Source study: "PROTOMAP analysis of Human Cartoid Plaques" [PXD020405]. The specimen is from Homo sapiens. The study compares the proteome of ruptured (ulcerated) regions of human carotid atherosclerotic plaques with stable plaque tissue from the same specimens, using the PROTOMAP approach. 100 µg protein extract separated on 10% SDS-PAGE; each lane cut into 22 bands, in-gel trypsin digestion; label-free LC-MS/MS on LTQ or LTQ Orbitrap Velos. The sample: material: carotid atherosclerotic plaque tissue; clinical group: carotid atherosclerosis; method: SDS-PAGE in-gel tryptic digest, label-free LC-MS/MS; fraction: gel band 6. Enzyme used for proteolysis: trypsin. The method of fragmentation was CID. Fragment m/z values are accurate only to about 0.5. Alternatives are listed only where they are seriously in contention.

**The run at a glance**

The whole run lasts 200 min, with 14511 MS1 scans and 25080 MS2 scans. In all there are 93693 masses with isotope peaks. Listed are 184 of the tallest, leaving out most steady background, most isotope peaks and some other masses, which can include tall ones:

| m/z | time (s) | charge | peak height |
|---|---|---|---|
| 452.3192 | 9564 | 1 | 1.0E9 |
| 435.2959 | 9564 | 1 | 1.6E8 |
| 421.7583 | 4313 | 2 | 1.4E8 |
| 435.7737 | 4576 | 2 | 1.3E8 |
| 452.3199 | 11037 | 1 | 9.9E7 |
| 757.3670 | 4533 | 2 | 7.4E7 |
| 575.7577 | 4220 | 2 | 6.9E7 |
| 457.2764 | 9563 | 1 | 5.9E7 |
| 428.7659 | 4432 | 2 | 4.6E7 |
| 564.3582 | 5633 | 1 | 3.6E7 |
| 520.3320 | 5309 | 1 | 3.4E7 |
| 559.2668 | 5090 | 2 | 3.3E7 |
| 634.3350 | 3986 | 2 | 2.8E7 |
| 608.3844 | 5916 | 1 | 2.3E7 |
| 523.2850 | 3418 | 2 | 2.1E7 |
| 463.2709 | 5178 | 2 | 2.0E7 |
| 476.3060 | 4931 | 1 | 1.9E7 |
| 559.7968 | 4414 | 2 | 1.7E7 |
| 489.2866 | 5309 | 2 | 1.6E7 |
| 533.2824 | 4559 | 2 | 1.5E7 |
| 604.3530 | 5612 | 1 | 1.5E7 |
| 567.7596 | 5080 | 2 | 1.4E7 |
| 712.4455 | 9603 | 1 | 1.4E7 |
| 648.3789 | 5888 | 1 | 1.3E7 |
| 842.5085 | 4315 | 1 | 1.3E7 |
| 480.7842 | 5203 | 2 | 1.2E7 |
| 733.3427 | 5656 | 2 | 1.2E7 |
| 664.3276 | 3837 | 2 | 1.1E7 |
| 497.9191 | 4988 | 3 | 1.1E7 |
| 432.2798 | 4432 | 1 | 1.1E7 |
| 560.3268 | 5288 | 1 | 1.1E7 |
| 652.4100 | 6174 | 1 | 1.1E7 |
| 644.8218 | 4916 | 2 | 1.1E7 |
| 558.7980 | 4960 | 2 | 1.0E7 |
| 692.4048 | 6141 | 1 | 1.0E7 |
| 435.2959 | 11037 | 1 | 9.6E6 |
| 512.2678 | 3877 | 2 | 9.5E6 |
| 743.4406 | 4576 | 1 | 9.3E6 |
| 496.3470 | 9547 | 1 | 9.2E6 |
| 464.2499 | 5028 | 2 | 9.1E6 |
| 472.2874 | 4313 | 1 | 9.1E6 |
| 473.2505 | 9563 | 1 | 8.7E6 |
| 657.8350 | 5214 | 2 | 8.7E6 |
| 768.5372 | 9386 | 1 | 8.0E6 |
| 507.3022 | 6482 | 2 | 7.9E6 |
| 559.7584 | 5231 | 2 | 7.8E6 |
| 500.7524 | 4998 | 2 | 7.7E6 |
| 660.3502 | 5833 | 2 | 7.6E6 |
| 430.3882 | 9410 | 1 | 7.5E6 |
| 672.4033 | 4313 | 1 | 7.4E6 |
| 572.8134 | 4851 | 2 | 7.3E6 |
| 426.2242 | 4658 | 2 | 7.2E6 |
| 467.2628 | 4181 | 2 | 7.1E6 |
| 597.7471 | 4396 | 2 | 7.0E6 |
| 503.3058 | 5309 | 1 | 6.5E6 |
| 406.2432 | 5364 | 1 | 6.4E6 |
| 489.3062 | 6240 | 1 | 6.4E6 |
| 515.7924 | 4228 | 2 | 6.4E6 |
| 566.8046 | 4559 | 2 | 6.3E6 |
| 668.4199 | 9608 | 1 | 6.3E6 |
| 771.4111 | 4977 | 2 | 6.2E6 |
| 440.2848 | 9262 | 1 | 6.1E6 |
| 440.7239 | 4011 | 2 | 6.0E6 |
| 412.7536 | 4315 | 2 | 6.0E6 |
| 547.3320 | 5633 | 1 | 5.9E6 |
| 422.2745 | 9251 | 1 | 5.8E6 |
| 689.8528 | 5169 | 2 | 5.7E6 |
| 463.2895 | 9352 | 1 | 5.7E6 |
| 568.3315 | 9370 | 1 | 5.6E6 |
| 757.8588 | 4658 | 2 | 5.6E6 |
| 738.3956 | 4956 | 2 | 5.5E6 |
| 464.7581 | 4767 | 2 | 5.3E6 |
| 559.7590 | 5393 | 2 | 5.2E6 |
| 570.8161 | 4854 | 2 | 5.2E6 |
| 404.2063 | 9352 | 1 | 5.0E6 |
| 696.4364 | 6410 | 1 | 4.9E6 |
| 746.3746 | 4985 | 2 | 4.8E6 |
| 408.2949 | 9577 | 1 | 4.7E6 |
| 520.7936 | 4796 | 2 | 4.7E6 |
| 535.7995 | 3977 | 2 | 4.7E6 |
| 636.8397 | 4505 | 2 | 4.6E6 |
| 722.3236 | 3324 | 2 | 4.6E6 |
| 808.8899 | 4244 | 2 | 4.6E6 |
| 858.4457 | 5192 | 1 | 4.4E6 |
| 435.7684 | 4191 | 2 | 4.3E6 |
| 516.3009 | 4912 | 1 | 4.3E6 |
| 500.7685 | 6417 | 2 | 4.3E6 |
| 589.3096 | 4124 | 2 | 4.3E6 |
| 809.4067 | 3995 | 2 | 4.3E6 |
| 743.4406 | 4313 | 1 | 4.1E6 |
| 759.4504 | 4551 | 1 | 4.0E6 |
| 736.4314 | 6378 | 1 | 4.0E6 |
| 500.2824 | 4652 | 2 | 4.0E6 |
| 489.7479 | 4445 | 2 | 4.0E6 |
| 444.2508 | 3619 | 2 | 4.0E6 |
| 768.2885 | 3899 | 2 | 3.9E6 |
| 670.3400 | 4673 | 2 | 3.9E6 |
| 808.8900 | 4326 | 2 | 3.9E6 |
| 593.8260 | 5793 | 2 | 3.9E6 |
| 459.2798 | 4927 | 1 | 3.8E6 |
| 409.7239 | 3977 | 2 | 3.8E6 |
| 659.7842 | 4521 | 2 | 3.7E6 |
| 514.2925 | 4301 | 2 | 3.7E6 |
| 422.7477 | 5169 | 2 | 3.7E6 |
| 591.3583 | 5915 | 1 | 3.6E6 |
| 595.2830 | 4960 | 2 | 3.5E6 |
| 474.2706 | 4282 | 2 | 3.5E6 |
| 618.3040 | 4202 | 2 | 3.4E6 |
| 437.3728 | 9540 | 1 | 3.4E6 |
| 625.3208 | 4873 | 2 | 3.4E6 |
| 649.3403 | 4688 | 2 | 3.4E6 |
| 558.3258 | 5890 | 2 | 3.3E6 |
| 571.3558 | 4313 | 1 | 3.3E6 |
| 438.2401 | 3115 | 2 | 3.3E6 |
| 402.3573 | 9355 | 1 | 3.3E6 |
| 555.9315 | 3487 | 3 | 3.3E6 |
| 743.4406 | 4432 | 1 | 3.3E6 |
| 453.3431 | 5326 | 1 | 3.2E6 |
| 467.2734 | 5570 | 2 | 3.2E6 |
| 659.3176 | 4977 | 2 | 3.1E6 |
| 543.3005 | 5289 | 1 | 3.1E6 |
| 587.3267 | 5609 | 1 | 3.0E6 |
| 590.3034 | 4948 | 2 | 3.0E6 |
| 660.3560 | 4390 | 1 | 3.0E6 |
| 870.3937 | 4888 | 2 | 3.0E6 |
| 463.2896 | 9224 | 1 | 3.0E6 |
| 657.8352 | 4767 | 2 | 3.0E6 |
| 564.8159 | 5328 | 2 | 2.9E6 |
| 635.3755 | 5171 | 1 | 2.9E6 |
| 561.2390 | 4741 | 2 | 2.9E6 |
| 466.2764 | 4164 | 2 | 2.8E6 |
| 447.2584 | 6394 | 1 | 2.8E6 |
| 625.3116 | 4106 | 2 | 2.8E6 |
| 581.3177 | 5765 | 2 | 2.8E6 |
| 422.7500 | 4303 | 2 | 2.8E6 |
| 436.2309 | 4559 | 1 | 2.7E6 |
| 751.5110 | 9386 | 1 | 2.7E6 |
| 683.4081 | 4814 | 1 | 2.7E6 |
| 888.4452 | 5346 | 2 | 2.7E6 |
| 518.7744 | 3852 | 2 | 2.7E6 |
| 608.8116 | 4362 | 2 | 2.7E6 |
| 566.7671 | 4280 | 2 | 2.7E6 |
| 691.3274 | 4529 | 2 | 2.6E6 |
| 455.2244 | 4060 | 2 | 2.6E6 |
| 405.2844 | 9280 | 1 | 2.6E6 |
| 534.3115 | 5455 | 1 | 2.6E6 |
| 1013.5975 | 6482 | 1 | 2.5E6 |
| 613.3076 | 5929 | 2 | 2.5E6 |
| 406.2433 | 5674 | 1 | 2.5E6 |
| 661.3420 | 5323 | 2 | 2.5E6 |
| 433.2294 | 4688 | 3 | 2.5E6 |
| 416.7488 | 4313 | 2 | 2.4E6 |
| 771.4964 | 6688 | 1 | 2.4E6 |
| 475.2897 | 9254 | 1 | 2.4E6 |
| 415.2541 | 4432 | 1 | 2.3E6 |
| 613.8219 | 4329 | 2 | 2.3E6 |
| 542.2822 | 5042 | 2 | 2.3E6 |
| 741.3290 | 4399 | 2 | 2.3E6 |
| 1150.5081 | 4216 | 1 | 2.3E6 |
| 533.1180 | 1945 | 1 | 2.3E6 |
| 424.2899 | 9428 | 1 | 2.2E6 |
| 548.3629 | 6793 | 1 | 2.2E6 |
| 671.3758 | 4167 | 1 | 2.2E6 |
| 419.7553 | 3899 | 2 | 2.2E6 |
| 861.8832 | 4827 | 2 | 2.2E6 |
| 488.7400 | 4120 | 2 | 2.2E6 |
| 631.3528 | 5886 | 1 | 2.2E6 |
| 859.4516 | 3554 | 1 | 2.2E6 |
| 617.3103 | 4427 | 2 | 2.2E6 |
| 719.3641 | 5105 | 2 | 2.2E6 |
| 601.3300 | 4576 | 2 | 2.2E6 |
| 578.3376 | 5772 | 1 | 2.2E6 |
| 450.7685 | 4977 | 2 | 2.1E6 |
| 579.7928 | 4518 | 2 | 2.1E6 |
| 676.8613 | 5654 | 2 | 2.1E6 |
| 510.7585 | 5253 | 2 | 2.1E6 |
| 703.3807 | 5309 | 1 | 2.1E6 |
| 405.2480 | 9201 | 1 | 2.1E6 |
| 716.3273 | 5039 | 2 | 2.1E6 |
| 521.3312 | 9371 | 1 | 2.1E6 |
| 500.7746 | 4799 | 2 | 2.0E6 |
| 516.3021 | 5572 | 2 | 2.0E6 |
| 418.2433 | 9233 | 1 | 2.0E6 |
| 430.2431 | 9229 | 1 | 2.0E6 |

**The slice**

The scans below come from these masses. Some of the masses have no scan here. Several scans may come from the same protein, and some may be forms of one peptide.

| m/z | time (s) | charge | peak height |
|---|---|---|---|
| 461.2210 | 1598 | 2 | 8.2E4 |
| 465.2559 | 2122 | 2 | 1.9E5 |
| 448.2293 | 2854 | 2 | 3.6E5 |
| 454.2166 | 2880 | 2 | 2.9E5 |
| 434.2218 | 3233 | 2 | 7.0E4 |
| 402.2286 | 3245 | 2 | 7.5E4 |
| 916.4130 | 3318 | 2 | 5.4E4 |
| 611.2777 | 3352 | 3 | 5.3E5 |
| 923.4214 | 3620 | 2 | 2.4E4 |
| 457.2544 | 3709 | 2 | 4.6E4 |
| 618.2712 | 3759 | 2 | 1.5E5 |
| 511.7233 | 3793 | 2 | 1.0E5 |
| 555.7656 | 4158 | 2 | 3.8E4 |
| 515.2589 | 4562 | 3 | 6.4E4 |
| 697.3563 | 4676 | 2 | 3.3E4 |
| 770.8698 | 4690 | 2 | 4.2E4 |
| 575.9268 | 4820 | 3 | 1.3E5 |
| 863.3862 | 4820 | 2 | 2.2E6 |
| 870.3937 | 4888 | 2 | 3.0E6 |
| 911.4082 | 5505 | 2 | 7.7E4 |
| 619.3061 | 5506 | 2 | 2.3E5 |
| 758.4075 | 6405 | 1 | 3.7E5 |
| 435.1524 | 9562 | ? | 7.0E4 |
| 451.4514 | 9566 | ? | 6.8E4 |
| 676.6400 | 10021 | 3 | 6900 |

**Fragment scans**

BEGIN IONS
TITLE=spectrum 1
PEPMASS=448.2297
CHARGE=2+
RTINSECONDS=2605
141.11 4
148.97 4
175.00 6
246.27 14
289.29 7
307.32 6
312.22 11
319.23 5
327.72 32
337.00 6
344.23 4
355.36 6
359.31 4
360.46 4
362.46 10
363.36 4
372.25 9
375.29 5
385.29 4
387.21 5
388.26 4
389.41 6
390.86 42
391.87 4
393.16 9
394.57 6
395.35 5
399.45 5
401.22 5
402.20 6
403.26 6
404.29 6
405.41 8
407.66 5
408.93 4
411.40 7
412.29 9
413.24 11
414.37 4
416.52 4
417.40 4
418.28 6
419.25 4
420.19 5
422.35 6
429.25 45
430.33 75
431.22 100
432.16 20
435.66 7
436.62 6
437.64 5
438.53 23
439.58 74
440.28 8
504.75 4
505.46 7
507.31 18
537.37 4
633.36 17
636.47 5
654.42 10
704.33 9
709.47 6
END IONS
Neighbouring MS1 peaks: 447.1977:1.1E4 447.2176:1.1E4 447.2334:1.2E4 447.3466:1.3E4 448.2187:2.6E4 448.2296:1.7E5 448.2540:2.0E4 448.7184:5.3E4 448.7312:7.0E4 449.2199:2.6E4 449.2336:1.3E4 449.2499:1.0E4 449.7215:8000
Candidates:
1. NMSRM[Oxidation]LK	very low, 25%
2. AVAC[Carbamidomethyl]TFAR	very low, 10%
Protein: Tubulin polyglutamylase TTLL6 (TTLL6, Q8N841), if the peptide is right
Fragment annotation under the best match:
mz,ion
246.27,b2
633.36,y5-NH3
439.58,p-H2O^2

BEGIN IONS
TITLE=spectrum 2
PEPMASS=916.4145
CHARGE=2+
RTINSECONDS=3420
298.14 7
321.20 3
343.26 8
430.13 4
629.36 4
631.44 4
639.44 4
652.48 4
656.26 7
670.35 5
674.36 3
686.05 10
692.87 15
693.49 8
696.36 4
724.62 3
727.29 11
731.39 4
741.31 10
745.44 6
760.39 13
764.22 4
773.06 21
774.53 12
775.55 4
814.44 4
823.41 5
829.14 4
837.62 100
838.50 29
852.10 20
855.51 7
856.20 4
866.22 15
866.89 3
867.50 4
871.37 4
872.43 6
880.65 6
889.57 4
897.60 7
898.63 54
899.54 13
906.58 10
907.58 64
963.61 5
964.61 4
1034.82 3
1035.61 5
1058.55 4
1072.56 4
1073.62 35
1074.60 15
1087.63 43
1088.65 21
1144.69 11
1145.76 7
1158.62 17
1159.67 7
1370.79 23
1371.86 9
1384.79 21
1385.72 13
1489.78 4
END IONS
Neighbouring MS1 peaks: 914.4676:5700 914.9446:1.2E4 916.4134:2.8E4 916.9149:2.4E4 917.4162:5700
Candidates:
1. EGTC[Carbamidomethyl]PEAPTD[Methyl]EC[Carbamidomethyl]KPVK	low, 60%
2. EGTC[Carbamidomethyl]PEAPTDE[Methyl]C[Carbamidomethyl]KPVK	very low, 25%
Protein: Serotransferrin (TF, P02787)
Fragment annotation under the best match:
mz,ion
343.26,y3
631.44,y5
760.39,y6
889.57,y7
1087.63,y9
1158.62,y10
1384.79,y12
692.87,y12^2
773.06,y13^2
823.41,y14^2
852.10,y15^2
674.36,b6
1072.56,b10
1489.78,b13
871.37,y7-H2O
872.43,y7-NH3
430.13,b4-H2O
656.26,b6-H2O
727.29,b7-H2O
907.58,p-H2O^2
1088.65,y9 isotope
1159.67,y10 isotope
1385.72,y12 isotope

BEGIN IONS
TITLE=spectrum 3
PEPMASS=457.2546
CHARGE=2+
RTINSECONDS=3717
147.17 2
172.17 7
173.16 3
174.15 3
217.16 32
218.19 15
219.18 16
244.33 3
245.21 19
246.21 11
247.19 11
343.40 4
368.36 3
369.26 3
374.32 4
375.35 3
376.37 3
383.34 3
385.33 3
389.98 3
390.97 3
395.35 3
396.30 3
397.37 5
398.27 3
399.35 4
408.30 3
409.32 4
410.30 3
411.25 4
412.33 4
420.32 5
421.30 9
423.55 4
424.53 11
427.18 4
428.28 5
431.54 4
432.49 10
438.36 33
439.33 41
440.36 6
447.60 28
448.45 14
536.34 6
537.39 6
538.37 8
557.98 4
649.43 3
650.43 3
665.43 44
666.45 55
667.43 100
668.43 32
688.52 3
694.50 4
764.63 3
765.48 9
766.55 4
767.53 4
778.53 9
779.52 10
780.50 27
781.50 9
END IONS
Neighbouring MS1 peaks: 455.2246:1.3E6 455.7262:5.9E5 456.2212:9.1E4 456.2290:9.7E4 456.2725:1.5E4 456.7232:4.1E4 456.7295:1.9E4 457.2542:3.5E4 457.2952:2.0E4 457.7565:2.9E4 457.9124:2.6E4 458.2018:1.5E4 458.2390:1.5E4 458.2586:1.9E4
Candidates:
1. MLKM[Oxidation]FPK isolated at M+3	high, 98%
Protein: Tubulin polyglutamylase TTLL6 (TTLL6, Q8N841)
Fragment annotation:
mz,ion
147.17,y1
244.33,y2
538.37,y4
666.45,y5
779.52,y6
245.21,b2
667.43,b5
374.32,y3-NH3
650.43,b5-NH3
217.16,a2
668.43,b5 isotope

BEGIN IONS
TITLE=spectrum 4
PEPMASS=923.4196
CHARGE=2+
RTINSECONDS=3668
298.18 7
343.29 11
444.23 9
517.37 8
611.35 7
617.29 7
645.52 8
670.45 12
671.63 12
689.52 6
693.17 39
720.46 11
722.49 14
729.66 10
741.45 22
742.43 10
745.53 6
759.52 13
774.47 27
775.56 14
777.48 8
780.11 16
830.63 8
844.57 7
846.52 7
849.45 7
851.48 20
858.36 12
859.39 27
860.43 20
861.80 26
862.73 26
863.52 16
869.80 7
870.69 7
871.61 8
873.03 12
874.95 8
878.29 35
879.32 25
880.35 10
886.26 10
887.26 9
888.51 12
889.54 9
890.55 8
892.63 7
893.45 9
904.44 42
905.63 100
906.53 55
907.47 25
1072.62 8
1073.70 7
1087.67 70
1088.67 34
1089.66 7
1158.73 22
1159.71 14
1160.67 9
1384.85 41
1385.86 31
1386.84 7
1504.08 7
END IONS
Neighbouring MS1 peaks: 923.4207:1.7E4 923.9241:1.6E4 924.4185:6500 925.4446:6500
Candidates: no reliable match

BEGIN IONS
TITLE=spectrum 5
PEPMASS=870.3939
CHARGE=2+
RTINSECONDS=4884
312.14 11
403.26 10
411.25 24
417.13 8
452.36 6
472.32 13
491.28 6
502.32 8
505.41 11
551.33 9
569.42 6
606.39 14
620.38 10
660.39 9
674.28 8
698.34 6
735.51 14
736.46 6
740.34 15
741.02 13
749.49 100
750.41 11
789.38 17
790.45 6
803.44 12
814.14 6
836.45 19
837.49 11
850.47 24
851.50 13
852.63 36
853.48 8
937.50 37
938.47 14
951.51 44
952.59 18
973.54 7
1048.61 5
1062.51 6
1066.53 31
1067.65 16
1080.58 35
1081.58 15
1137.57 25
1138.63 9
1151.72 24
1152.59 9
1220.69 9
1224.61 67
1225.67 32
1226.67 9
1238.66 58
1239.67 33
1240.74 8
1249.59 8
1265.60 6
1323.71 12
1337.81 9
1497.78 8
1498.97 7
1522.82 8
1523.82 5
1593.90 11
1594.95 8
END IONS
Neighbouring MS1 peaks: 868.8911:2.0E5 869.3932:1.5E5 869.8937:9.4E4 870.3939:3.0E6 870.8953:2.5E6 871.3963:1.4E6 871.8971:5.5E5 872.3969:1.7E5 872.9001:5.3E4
Candidates: no reliable match

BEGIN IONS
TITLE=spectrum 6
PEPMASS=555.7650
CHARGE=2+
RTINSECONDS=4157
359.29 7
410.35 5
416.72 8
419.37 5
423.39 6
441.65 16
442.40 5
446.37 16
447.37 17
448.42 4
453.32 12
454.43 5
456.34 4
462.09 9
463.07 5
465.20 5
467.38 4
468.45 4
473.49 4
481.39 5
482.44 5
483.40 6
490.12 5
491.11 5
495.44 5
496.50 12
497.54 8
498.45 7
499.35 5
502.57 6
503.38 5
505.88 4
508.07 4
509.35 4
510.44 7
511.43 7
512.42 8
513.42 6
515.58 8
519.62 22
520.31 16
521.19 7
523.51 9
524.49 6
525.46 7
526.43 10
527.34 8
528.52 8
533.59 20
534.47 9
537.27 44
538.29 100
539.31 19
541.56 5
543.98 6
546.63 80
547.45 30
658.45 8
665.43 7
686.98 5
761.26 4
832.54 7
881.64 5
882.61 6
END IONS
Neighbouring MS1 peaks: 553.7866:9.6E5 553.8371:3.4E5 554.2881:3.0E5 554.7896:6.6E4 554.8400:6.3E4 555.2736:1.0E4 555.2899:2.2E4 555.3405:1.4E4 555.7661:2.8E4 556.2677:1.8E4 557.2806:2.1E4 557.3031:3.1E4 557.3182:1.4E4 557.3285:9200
Candidates: unidentified

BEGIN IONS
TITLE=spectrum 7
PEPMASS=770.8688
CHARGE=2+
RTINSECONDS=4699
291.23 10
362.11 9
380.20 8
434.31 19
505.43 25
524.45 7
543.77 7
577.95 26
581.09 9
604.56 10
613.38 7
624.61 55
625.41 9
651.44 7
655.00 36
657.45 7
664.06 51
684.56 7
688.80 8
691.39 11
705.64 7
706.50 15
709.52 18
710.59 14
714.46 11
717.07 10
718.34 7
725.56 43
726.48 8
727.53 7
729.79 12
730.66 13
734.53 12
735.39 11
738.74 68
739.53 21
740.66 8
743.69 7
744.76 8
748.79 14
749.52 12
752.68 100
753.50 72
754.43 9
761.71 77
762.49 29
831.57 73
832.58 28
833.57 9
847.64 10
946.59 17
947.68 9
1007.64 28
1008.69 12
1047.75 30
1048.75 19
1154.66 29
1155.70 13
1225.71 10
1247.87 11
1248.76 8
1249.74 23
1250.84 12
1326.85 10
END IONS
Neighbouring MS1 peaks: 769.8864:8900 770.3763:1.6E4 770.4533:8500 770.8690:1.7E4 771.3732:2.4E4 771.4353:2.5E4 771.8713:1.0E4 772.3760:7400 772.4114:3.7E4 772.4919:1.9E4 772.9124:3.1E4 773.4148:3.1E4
Candidates:
1. LTTAM[Oxidation]C[Carbamidomethyl]NEVASLSK	high, 99%
Protein: Protein NOXP20 (FAM114A1, Q8IWE2)
Fragment annotation:
mz,ion
434.31,y4
505.43,y5
604.56,y6
847.64,y8
1007.64,y9
1154.66,y10
577.95,y10^2
1225.71,y11
613.38,y11^2
1326.85,y12
664.06,y12^2
714.46,y13^2
655.00,y12-H2O^2
705.64,y13-H2O^2
761.71,p-H2O^2
1008.69,y9 isotope
1155.70,y10 isotope

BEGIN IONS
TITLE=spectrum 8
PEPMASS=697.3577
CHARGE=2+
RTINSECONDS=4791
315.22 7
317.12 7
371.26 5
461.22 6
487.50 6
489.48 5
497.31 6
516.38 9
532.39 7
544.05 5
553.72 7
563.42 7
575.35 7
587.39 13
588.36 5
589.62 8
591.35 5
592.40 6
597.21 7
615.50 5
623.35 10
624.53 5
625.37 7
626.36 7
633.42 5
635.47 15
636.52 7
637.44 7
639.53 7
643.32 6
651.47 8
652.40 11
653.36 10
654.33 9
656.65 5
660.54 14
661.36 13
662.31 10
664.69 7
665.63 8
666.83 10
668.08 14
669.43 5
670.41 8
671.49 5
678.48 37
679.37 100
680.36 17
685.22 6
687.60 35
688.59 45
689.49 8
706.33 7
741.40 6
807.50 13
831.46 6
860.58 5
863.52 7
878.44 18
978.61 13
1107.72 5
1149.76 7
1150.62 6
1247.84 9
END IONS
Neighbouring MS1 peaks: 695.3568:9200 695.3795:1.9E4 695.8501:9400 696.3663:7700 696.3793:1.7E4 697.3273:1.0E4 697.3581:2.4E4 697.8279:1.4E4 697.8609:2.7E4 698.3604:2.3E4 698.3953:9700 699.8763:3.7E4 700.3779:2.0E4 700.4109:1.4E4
Candidates:
1. TVSAGKGSATSNWK	high, 99%
Protein: Transcriptional repressor p66-alpha (GATAD2A, Q86YP4)
Fragment annotation:
mz,ion
635.47,y5
706.33,y6
978.61,y9
860.58,b10
1247.84,b13
670.41,b8-H2O
741.40,b9-H2O
660.54,a8
516.38,a6 or y4-H2O
636.52,y5 isotope

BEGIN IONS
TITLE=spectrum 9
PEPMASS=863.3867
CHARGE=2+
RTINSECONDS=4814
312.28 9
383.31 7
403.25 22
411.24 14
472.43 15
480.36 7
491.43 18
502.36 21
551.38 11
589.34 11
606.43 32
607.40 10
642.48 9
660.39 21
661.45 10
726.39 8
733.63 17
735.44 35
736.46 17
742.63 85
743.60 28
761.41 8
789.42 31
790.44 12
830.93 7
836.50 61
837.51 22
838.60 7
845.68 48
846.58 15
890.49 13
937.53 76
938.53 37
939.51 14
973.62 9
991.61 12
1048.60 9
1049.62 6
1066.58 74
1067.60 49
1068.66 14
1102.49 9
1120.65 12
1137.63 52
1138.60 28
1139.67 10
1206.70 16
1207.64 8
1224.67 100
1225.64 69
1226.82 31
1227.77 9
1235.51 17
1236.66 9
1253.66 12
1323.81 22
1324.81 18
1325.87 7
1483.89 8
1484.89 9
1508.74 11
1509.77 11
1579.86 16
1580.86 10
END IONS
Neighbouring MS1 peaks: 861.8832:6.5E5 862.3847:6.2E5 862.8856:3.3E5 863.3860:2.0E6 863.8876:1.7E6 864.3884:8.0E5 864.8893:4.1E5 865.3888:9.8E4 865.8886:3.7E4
Candidates:
1. IEC[Carbamidomethyl]VSAETTEDC[Carbamidomethyl]IAK	high, 99%
Protein: Serotransferrin (TF, P02787)
Fragment annotation:
mz,ion
491.43,y4
606.43,y5
735.44,y6
836.50,y7
937.53,y8
1066.58,y9
1137.63,y10
1224.67,y11
1323.81,y12
1483.89,y13
742.63,y13^2
403.25,b3
502.36,b4
589.34,b5
660.39,b6
789.42,b7
890.49,b8
991.61,b9
1120.65,b10
1235.51,b11
1508.74,b13
1579.86,b14
1048.60,y9-H2O
1206.70,y11-H2O
642.48,b6-H2O
973.62,b9-H2O
1102.49,b10-H2O
761.41,a7
607.40,y5 isotope
661.45,b6 isotope
736.46,y6 isotope
790.44,b7 isotope
837.51,y7 isotope
938.53,y8 isotope
1067.60,y9 isotope
1138.60,y10 isotope
1225.64,y11 isotope
1236.66,b11 isotope
1324.81,y12 isotope
1484.89,y13 isotope
1509.77,b13 isotope
1580.86,b14 isotope

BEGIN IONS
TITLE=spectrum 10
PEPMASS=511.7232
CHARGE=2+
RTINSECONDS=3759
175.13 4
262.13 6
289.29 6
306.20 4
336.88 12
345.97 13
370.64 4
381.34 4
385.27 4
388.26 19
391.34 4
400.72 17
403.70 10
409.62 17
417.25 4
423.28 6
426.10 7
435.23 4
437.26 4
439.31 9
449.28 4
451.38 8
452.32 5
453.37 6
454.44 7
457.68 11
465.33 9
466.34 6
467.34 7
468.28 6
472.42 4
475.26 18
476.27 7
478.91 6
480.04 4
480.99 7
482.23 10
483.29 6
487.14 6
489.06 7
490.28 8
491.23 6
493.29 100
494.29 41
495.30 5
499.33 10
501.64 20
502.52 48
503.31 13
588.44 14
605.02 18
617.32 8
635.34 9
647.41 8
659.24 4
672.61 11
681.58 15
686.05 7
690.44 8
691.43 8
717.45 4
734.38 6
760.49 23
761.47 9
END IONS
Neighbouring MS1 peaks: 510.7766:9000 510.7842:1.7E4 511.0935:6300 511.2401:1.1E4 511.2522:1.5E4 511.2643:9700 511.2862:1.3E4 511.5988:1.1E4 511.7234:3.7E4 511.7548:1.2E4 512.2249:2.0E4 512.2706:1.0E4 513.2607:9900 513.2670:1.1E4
Candidates:
1. M[Oxidation]GGLEPC[Carbamidomethyl]SR	low, 60%
Protein: TYRO protein tyrosine kinase-binding protein (TYROBP, O43914), if the peptide is right
Fragment annotation:
mz,ion
175.13,y1
409.62,y7^2
502.52,p-H2O^2

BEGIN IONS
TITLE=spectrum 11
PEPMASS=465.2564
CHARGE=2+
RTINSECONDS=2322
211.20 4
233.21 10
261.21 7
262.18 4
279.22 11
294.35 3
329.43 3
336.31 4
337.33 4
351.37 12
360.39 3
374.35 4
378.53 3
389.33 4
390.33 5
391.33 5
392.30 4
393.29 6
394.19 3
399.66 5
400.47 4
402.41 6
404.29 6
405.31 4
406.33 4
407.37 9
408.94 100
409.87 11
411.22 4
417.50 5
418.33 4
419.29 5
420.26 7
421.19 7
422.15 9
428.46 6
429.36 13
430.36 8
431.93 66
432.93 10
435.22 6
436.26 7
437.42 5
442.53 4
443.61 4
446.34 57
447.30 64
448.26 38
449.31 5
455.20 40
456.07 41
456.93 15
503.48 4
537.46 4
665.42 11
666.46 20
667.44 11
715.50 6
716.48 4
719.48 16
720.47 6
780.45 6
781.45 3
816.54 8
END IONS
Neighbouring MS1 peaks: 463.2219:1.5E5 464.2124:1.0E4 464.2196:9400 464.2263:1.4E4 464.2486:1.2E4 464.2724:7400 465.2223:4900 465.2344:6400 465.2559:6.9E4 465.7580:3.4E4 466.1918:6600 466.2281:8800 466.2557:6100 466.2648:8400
Candidates:
1. LAPKEESR	low, 50%
2. LPAKEESR	very low, 5%
Protein: Protein unc-79 homolog (UNC79, Q9P2D8), if the peptide is right
Fragment annotation under the best match:
mz,ion
391.33,y3
816.54,y7
408.94,y7^2
393.29,b4-NH3
456.07,p-H2O^2

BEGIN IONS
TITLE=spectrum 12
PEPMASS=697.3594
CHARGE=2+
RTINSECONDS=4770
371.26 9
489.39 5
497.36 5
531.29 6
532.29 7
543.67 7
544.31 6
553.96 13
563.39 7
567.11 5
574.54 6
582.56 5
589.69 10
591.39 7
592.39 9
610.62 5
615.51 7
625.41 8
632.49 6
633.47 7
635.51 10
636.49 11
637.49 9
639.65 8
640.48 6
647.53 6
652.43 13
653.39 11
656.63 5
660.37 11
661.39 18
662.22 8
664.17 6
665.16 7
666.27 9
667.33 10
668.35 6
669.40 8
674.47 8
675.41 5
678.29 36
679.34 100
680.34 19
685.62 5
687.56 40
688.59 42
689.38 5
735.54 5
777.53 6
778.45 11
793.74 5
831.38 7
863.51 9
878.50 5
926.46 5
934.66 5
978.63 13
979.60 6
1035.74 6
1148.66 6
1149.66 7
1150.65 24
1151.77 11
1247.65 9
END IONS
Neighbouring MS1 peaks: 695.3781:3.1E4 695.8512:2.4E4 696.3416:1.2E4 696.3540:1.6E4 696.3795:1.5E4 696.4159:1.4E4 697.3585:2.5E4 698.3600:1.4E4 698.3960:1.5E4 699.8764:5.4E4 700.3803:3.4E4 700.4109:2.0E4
Candidates:
1. C[Propionamide]LKDGAGDVAFVK	fairly high, 90%
Protein: Serotransferrin (TF, P02787)
Fragment annotation:
mz,ion
563.39,y5
678.29,y6
735.54,y7
863.51,y9
978.63,y10
553.96,y11^2
531.29,b4
831.38,b8
1148.66,b11
1247.65,b12
660.37,y6-H2O
661.39,y6-NH3
688.59,p-H2O^2
662.22,y6-NH3 isotope
979.60,y10 isotope

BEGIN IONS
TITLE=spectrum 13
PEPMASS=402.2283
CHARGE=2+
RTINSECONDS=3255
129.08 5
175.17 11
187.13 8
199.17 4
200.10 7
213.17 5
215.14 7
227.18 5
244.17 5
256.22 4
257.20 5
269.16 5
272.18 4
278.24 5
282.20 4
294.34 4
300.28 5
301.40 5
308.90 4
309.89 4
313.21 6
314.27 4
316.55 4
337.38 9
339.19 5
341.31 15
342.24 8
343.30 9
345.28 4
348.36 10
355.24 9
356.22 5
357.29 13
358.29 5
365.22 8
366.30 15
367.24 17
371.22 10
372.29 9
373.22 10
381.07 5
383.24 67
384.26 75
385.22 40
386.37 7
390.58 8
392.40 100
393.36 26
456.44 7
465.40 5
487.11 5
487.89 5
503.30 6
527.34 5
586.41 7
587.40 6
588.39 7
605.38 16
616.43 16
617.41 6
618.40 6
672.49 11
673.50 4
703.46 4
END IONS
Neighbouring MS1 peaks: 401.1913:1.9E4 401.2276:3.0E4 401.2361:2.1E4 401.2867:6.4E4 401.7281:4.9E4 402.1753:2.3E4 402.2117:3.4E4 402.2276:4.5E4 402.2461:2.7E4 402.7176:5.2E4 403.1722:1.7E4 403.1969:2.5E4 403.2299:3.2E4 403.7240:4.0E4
Candidates: none found

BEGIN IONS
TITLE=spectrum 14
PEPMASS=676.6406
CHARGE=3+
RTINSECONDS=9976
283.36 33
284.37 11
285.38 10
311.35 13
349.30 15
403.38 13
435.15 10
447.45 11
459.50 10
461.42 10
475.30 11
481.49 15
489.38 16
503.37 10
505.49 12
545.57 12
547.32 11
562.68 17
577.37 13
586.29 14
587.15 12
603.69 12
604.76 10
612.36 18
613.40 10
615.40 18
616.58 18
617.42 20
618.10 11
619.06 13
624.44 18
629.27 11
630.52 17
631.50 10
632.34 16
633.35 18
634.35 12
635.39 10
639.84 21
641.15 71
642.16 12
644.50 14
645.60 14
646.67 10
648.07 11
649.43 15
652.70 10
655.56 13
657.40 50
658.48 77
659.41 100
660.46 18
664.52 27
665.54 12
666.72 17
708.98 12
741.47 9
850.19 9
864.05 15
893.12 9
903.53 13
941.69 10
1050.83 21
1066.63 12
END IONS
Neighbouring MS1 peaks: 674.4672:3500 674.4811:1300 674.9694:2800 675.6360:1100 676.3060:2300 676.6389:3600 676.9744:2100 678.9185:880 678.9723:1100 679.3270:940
Candidates:
1. M[Oxidation]ELLGC[Carbamidomethyl]ELSGC[Carbamidomethyl]SEPLGMK isolated at M+1	very low, 20%
2. SPVGENADEHYSKDHDVK isolated at M+1	very low, 5%
Protein: EGF-like repeat and discoidin I-like domain-containing protein 3 (EDIL3, O43854), if the peptide is right
Fragment annotation under the best match:
mz,ion
503.37,b4
657.40,y6-NH3

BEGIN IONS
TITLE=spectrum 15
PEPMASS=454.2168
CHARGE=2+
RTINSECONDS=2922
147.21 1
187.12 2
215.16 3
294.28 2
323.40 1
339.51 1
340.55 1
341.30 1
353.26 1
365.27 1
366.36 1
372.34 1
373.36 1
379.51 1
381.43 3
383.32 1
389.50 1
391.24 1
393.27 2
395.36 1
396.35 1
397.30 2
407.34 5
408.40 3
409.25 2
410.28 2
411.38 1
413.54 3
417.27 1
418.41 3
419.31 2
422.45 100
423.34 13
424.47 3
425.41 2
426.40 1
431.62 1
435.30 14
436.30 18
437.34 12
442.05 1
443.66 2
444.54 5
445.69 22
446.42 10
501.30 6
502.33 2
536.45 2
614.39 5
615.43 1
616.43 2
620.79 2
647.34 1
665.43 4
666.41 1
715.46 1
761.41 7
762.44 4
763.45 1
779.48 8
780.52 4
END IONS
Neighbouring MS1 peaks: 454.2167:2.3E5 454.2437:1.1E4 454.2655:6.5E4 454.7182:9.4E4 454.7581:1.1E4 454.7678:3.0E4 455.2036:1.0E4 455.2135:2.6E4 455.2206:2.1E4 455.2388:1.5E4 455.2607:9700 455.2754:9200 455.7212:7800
Candidates:
1. AGNEYPTR	high, 99%
Protein: Homeobox protein Nkx-6.3 (NKX6-3, A6NJ46)
Fragment annotation:
mz,ion
665.43,y5
779.48,y6
761.41,y6-H2O
614.39,b6-H2O
215.16,a3
615.43,b6-H2O isotope
666.41,y5 isotope
780.52,y6 isotope

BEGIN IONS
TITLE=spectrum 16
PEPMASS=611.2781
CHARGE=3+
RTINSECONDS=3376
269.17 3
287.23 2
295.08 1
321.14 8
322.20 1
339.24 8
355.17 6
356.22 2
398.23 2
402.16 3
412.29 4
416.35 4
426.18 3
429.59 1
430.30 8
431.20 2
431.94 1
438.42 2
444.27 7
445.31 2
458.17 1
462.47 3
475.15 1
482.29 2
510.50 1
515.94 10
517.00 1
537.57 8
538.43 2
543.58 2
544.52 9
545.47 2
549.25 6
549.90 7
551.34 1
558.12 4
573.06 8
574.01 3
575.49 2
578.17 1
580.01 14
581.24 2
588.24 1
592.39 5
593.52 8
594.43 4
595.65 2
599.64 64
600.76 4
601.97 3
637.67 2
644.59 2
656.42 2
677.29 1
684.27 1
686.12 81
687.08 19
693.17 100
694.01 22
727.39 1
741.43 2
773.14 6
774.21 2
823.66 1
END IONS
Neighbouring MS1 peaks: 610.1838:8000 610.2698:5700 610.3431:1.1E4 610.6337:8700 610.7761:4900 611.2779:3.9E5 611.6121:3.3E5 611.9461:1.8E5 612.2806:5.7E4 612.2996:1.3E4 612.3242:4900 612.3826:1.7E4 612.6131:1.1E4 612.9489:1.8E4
Candidates:
1. EGTC[Carbamidomethyl]PEAPTDE[Methyl]C[Carbamidomethyl]KPVK	low, 45%
2. EGTC[Carbamidomethyl]PEAPTD[Methyl]EC[Carbamidomethyl]KPVK	very low, 20%
3. EGTC[Carbamidomethyl]PEAPTDEC[Carbamidomethyl]K[Methyl]PVK	very low, 15%
Protein: Serotransferrin (TF, P02787), if the peptide is right
Fragment annotation under the best match:
mz,ion
544.52,y9^2
580.01,y10^2
693.17,y12^2
515.94,y13^3

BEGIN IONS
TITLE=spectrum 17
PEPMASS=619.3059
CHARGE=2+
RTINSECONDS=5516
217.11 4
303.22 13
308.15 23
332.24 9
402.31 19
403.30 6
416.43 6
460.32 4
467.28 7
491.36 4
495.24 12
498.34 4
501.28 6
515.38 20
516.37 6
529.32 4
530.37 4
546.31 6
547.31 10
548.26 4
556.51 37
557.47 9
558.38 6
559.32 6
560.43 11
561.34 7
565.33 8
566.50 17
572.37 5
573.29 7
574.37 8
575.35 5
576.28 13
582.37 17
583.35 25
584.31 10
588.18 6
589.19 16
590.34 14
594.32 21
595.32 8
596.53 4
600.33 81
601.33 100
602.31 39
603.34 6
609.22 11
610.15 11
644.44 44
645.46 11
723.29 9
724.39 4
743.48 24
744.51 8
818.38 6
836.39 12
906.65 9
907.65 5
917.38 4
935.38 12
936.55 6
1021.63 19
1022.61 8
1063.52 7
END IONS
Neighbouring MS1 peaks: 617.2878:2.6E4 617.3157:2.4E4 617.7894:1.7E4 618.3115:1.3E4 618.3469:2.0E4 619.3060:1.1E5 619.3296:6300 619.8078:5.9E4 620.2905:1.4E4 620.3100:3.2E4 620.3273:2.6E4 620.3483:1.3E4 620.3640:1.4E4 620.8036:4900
Candidates:
1. SEDYVELVQR	high, 99%
Protein: Multifunctional procollagen lysine hydroxylase and glycosyltransferase LH3 (PLOD3, O60568)
Fragment annotation:
mz,ion
303.22,y2
402.31,y3
515.38,y4
644.44,y5
743.48,y6
906.65,y7
1021.63,y8
217.11,b2
332.24,b3
495.24,b4
594.32,b5
723.29,b6
836.39,b7
935.38,b8
1063.52,b9
498.34,y4-NH3
576.28,b5-H2O
818.38,b7-H2O
917.38,b8-H2O
467.28,a4
403.30,y3 isotope
516.37,y4 isotope
595.32,b5 isotope
645.46,y5 isotope
724.39,b6 isotope
744.51,y6 isotope
907.65,y7 isotope
936.55,b8 isotope
1022.61,y8 isotope

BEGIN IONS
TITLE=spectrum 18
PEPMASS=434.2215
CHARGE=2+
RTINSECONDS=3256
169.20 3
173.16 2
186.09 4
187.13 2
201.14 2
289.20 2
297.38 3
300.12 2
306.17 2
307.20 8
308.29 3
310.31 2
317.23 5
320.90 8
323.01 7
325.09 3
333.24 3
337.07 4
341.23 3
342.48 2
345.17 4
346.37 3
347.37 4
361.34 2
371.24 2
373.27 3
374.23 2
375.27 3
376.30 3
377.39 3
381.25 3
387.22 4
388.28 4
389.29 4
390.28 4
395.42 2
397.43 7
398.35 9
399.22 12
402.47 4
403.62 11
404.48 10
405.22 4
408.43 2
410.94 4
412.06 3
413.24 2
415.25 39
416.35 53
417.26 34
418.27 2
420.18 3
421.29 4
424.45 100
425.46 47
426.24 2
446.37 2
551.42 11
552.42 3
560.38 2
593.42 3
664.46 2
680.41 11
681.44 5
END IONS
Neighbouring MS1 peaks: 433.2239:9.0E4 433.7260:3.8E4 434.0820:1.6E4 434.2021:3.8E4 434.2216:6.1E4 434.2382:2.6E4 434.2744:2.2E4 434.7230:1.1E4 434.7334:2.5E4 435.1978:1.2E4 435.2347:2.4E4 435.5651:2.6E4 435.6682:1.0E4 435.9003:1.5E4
Candidates:
1. WYNSIGK	fairly high, 90%
Protein: Microfibrillar-associated protein 3-like (MFAP3L, O75121)
Fragment annotation:
mz,ion
317.23,y3
551.42,b4
446.37,b3-H2O
552.42,b4 isotope

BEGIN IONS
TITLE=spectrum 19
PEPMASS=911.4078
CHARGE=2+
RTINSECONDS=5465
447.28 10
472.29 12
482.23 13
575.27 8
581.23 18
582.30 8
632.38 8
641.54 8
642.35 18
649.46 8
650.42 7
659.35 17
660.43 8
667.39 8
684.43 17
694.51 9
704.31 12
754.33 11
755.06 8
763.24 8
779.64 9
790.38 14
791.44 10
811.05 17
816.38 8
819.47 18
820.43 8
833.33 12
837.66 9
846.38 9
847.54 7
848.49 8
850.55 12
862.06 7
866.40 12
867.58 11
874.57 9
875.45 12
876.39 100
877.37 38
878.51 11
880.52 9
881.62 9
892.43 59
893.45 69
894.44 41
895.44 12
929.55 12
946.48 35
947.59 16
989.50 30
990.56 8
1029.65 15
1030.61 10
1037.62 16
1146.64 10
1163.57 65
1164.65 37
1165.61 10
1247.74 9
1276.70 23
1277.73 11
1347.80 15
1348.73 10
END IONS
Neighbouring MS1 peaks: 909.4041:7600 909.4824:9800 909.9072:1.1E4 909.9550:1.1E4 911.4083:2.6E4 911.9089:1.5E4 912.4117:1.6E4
Candidates:
1. SNLC[Carbamidomethyl]ALC[Propionamide]IGDEQGENK	fairly high, 90%
Protein: Lactotransferrin (LTF, P02788)
Fragment annotation:
mz,ion
447.28,y4
575.27,y5
704.31,y6
819.47,y7
876.39,y8
989.50,y9
1163.57,y10
1276.70,y11
1347.80,y12
754.33,y13^2
811.05,y14^2
659.35,b6
833.33,b7
946.48,b8
641.54,b6-H2O
642.35,b6-NH3
816.38,b7-NH3
929.55,b8-NH3
660.43,b6 isotope
820.43,y7 isotope
877.37,y8 isotope
947.59,b8 isotope
990.56,y9 isotope
1164.65,y10 isotope
1277.73,y11 isotope
1348.73,y12 isotope

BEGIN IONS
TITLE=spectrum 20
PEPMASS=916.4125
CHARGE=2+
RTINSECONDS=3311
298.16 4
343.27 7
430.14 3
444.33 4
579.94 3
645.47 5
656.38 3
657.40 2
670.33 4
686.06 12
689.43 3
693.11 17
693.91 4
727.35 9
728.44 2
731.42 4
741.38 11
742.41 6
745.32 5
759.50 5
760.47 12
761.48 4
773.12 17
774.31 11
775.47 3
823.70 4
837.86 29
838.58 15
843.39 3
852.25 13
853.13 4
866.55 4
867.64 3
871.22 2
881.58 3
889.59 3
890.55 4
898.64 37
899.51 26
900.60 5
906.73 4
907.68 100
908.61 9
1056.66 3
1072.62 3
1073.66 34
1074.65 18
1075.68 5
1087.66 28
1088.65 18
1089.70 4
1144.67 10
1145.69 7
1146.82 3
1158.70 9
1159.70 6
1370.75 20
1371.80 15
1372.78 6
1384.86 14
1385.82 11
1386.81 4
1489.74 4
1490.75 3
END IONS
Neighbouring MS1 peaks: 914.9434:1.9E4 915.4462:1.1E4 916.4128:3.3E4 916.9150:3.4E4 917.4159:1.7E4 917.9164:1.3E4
Candidates: unknown

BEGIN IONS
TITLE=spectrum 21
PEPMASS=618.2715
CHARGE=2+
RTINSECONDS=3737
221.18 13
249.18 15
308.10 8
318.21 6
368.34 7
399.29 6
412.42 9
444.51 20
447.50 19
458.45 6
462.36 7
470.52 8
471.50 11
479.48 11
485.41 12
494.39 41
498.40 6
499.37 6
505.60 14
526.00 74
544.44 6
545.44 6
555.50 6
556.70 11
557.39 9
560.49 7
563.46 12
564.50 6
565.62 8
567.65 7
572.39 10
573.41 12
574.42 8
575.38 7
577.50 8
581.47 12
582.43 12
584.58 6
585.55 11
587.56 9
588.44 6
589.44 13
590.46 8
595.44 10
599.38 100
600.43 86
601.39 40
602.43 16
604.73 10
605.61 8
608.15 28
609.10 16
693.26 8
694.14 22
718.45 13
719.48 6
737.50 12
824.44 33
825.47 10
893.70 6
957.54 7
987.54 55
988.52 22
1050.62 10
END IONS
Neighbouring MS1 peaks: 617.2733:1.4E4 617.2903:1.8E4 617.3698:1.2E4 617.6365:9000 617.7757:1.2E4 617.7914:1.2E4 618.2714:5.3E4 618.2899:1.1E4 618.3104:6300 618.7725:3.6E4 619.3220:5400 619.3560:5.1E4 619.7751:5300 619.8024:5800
Candidates:
1. TFYSC[Carbamidomethyl]TTE[Methyl]GR	medium, 75%
2. TFYSC[Carbamidomethyl]TTEGR[Methyl]	very low, 5%
Protein: Fibronectin (FN1, P02751), if the peptide is right
Fragment annotation under the best match:
mz,ion
577.50,y5
737.50,y6
824.44,y7
987.54,y8
494.39,y8^2
249.18,b2
412.42,b3
458.45,y4-H2O
560.49,y5-NH3
221.18,a2
825.47,y7 isotope
988.52,y8 isotope

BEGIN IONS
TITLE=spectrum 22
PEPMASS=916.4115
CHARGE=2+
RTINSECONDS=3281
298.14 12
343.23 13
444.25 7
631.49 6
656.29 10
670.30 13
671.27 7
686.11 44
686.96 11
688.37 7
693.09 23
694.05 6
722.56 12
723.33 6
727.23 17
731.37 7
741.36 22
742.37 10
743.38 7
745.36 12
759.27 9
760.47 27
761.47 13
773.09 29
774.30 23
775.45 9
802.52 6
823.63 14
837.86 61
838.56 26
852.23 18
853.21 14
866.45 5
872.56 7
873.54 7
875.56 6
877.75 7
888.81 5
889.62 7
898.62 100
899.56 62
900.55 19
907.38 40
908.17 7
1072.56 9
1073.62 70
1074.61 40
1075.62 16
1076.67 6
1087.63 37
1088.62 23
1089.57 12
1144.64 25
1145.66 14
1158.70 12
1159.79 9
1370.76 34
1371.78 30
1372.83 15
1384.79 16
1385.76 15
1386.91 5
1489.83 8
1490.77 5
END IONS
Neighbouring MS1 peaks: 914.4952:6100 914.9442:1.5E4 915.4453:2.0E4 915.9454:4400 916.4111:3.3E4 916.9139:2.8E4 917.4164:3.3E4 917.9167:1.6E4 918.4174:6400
Candidates: no peptide assigned

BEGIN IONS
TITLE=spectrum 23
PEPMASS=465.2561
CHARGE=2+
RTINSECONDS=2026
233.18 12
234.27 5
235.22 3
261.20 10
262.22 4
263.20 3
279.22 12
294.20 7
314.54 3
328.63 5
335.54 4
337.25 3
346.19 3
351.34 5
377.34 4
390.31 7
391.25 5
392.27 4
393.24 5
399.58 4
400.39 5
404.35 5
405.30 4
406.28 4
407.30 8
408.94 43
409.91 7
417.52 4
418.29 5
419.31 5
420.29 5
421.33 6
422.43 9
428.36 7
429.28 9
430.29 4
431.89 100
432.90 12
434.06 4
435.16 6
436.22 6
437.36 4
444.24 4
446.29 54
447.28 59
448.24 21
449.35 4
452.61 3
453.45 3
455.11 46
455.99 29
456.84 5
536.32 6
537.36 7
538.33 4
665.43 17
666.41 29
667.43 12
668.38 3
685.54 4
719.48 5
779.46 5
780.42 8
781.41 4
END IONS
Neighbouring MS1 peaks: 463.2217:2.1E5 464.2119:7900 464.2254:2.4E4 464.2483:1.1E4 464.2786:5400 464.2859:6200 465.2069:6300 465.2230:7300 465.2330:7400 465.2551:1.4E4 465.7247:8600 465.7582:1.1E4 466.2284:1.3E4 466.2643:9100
Candidates:
1. LAPKEESR	fairly high, 90%
Protein: Protein unc-79 homolog (UNC79, Q9P2D8)
Fragment annotation:
mz,ion
408.94,y7^2
393.24,b4-NH3

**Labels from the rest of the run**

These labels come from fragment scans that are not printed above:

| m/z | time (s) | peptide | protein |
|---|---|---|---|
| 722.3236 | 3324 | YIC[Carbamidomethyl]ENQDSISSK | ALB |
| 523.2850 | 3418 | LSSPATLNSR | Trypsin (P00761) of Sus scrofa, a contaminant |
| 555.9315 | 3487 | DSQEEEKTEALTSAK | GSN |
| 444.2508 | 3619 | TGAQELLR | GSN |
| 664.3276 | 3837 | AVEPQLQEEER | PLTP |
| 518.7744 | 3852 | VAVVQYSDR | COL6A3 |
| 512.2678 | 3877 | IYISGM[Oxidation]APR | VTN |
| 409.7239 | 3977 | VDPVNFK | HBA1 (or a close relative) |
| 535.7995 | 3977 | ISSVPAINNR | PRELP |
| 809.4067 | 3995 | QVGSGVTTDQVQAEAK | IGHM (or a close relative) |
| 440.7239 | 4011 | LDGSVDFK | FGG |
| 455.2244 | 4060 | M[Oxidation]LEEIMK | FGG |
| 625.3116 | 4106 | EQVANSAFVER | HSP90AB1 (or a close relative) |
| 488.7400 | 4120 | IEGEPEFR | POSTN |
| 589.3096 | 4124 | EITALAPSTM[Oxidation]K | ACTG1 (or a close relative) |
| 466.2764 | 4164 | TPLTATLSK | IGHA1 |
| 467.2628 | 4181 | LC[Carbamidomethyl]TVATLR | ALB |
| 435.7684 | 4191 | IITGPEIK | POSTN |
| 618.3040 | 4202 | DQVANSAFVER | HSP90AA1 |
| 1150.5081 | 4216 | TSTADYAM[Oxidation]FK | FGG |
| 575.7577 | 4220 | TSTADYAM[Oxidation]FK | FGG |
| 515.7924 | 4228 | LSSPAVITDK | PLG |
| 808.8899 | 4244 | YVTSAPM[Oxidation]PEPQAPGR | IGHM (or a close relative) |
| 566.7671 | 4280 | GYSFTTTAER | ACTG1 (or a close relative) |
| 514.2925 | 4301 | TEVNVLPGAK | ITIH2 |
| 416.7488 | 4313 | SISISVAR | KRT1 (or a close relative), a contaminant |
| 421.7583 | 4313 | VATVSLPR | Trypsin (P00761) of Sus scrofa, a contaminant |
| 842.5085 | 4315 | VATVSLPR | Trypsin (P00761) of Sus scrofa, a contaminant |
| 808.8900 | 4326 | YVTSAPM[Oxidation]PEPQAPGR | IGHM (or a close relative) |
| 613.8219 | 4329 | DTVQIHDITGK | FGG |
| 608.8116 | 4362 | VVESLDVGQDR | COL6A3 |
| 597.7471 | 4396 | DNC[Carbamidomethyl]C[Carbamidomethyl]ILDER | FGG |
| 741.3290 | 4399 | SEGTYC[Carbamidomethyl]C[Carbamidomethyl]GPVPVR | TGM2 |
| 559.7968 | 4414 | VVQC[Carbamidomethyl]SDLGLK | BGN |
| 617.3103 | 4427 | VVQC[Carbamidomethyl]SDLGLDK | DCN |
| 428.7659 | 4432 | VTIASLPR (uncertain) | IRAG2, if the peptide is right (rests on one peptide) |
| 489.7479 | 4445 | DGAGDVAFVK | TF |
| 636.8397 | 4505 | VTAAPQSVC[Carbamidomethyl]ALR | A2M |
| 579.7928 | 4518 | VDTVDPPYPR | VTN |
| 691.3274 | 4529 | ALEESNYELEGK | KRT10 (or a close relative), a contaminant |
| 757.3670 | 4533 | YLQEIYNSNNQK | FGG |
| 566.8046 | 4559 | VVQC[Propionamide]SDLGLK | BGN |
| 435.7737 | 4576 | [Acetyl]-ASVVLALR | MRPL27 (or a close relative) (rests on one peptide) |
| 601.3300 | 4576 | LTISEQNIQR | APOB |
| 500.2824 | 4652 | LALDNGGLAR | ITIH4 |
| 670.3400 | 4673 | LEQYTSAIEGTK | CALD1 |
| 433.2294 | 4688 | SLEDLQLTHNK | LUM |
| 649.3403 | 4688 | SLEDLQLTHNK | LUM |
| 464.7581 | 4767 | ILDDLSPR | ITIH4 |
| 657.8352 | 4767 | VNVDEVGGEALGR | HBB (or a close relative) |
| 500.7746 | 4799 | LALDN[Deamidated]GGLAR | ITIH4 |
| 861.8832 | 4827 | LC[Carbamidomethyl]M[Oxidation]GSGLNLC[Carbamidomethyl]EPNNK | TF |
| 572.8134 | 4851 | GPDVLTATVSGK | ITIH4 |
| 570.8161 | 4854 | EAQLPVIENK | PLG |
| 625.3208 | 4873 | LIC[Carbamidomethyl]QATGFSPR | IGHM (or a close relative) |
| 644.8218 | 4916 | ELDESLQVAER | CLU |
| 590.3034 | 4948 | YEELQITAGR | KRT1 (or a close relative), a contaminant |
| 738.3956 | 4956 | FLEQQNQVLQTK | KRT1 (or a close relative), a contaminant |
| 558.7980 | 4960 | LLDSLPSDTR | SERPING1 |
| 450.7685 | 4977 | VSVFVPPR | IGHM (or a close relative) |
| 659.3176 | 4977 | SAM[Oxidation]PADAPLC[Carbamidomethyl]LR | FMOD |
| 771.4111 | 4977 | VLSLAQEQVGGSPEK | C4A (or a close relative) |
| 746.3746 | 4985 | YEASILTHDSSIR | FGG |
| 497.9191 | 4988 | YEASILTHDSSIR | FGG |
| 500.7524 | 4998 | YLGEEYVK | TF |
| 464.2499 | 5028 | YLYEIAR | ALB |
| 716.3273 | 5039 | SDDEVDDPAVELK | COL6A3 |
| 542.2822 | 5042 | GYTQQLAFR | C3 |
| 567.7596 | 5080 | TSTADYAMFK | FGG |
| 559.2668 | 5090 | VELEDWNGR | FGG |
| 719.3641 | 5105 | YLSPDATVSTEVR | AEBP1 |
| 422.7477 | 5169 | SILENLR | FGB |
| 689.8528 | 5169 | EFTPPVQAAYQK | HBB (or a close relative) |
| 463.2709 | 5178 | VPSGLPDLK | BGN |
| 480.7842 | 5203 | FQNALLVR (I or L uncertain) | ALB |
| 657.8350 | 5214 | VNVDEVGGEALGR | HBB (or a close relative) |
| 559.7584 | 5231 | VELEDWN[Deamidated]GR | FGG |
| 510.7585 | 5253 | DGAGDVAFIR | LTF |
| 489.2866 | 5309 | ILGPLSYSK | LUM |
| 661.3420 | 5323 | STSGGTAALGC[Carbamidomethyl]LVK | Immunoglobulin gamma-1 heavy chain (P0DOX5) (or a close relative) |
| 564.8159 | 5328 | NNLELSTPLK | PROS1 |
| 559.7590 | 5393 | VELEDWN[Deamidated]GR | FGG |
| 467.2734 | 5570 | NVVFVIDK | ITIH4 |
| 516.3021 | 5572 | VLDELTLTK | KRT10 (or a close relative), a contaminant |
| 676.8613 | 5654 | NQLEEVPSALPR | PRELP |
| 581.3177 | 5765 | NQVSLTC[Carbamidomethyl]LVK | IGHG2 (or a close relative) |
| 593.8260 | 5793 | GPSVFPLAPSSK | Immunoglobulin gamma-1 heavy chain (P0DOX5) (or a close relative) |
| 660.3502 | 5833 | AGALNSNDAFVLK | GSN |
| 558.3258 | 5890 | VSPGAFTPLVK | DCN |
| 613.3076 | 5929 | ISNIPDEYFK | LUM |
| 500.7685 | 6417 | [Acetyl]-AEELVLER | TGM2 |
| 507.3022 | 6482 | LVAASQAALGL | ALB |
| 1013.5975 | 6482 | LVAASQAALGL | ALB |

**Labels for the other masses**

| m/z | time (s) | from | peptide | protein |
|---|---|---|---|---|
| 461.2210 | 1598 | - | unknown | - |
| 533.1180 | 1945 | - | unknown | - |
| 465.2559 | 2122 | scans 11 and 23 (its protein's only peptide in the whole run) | LAPKEESR | UNC79 (rests on one peptide) |
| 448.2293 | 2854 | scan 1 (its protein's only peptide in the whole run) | NMSRM[Oxidation]LK (only a guess) | TTLL6, if the peptide is right (rests on one peptide) |
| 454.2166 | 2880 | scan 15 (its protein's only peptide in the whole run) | AGNEYPTR | NKX6-3 (rests on one peptide) |
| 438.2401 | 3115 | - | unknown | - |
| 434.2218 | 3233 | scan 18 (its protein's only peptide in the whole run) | WYNSIGK | MFAP3L (rests on one peptide) |
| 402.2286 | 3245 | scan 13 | unknown | - |
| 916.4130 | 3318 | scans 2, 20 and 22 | EGTC[Carbamidomethyl]PEAPTD[Methyl]EC[Carbamidomethyl]KPVK (site uncertain) | TF |
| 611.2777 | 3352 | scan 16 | EGTC[Carbamidomethyl]PEAPTDE[Methyl]C[Carbamidomethyl]KPVK (only a guess) | TF, if the peptide is right |
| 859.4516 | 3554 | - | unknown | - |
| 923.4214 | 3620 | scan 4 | unknown | - |
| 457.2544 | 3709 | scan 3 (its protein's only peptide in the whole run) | MLKM[Oxidation]FPK isolated at M+3 | TTLL6 (rests on one peptide) |
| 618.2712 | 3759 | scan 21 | TFYSC[Carbamidomethyl]TTE[Methyl]GR (uncertain) | FN1, if the peptide is right |
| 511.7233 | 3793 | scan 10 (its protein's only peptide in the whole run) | M[Oxidation]GGLEPC[Carbamidomethyl]SR (uncertain) | TYROBP, if the peptide is right (rests on one peptide) |
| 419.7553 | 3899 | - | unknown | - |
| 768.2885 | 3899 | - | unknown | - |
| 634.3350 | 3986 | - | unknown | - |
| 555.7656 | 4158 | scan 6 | unknown | - |
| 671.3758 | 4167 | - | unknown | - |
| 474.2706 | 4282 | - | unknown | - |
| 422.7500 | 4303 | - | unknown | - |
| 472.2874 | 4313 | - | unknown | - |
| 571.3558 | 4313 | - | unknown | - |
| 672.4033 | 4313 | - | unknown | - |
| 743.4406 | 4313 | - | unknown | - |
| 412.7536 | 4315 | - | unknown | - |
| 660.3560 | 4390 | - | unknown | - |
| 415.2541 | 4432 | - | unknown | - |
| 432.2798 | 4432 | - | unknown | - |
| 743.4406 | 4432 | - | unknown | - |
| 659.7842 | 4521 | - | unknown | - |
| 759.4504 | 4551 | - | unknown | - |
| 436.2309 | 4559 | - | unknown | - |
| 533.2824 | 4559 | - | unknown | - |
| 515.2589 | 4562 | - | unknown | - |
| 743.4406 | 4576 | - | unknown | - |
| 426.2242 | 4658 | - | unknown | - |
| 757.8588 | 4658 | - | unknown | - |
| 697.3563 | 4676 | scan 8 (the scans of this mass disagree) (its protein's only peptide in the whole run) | TVSAGKGSATSNWK | GATAD2A (rests on one peptide) |
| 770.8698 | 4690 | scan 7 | LTTAM[Oxidation]C[Carbamidomethyl]NEVASLSK | FAM114A1 |
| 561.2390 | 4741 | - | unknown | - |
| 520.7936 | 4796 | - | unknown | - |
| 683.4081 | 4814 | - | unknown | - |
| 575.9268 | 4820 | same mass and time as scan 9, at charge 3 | IEC[Carbamidomethyl]VSAETTEDC[Carbamidomethyl]IAK | TF |
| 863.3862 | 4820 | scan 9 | IEC[Carbamidomethyl]VSAETTEDC[Carbamidomethyl]IAK | TF |
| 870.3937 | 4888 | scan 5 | unknown | - |
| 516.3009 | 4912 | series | probably a PEG-type polymer or detergent, in a series with steps of C2H4O | - |
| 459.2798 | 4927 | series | probably a PEG-type polymer or detergent, in a series with steps of C2H4O | - |
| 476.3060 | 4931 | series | probably a PEG-type polymer or detergent, in a series with steps of C2H4O | - |
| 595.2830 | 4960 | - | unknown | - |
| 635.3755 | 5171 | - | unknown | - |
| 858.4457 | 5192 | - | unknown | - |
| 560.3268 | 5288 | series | probably a PEG-type polymer or detergent, in a series with steps of C2H4O | - |
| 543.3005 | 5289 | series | probably a PEG-type polymer or detergent, in a series with steps of C2H4O | - |
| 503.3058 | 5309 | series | probably a PEG-type polymer or detergent, in a series with steps of C2H4O | - |
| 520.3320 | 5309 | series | probably a PEG-type polymer or detergent, in a series with steps of C2H4O | - |
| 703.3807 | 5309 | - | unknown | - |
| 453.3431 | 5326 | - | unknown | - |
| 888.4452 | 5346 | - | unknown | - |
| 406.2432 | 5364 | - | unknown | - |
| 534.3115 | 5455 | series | probably a PEG-type polymer or detergent, in a series with steps of C2H4O | - |
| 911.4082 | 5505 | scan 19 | SNLC[Carbamidomethyl]ALC[Propionamide]IGDEQGENK | LTF |
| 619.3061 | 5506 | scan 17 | SEDYVELVQR | PLOD3 |
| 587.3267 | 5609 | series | probably a PEG-type polymer or detergent, in a series with steps of C2H4O | - |
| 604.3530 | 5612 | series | probably a PEG-type polymer or detergent, in a series with steps of C2H4O | - |
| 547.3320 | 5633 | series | probably a PEG-type polymer or detergent, in a series with steps of C2H4O | - |
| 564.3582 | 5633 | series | probably a PEG-type polymer or detergent, in a series with steps of C2H4O | - |
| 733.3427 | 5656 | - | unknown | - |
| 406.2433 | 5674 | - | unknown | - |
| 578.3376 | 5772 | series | probably a PEG-type polymer or detergent, in a series with steps of C2H4O | - |
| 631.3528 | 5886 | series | probably a PEG-type polymer or detergent, in a series with steps of C2H4O | - |
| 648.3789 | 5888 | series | probably a PEG-type polymer or detergent, in a series with steps of C2H4O | - |
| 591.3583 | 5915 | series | probably a PEG-type polymer or detergent, in a series with steps of C2H4O | - |
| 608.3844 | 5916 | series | probably a PEG-type polymer or detergent, in a series with steps of C2H4O | - |
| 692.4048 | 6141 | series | probably a PEG-type polymer or detergent, in a series with steps of C2H4O | - |
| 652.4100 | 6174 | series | probably a PEG-type polymer or detergent, in a series with steps of C2H4O | - |
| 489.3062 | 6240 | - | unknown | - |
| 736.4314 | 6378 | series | probably a PEG-type polymer or detergent, in a series with steps of C2H4O | - |
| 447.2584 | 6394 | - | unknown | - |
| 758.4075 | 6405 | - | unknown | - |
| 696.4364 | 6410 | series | probably a PEG-type polymer or detergent, in a series with steps of C2H4O | - |
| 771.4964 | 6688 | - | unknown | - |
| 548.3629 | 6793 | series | probably a PEG-type polymer or detergent, in a series with steps of C2H4O | - |
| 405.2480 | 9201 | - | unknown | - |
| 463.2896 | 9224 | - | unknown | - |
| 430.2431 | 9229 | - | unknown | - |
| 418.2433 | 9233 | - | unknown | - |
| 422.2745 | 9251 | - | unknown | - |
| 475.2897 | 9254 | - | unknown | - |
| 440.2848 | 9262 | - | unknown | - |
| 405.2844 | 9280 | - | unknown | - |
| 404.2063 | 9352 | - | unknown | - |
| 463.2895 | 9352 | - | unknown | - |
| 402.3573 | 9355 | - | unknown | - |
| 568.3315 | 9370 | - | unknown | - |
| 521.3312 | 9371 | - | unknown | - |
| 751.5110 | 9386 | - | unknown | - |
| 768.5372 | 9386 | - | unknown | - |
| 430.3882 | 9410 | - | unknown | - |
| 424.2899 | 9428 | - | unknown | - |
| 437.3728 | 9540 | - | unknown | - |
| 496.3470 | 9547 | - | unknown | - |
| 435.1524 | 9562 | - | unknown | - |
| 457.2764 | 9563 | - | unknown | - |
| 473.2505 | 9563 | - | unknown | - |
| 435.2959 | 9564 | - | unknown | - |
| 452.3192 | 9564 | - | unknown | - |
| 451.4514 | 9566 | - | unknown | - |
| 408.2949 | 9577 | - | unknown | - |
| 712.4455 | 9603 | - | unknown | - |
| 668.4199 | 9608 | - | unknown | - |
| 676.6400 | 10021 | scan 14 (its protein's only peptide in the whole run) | M[Oxidation]ELLGC[Carbamidomethyl]ELSGC[Carbamidomethyl]SEPLGMK isolated at M+1 (only a guess) | EDIL3, if the peptide is right (rests on one peptide) |
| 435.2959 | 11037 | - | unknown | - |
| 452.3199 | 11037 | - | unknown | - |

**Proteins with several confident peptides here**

- Scans 2, 9 and 12: 3 peptides of Serotransferrin (TF, P02787). These scans cover residues 213-225, 347-362 and 385-399 of its 698 residues. Scan 16 may belong here too.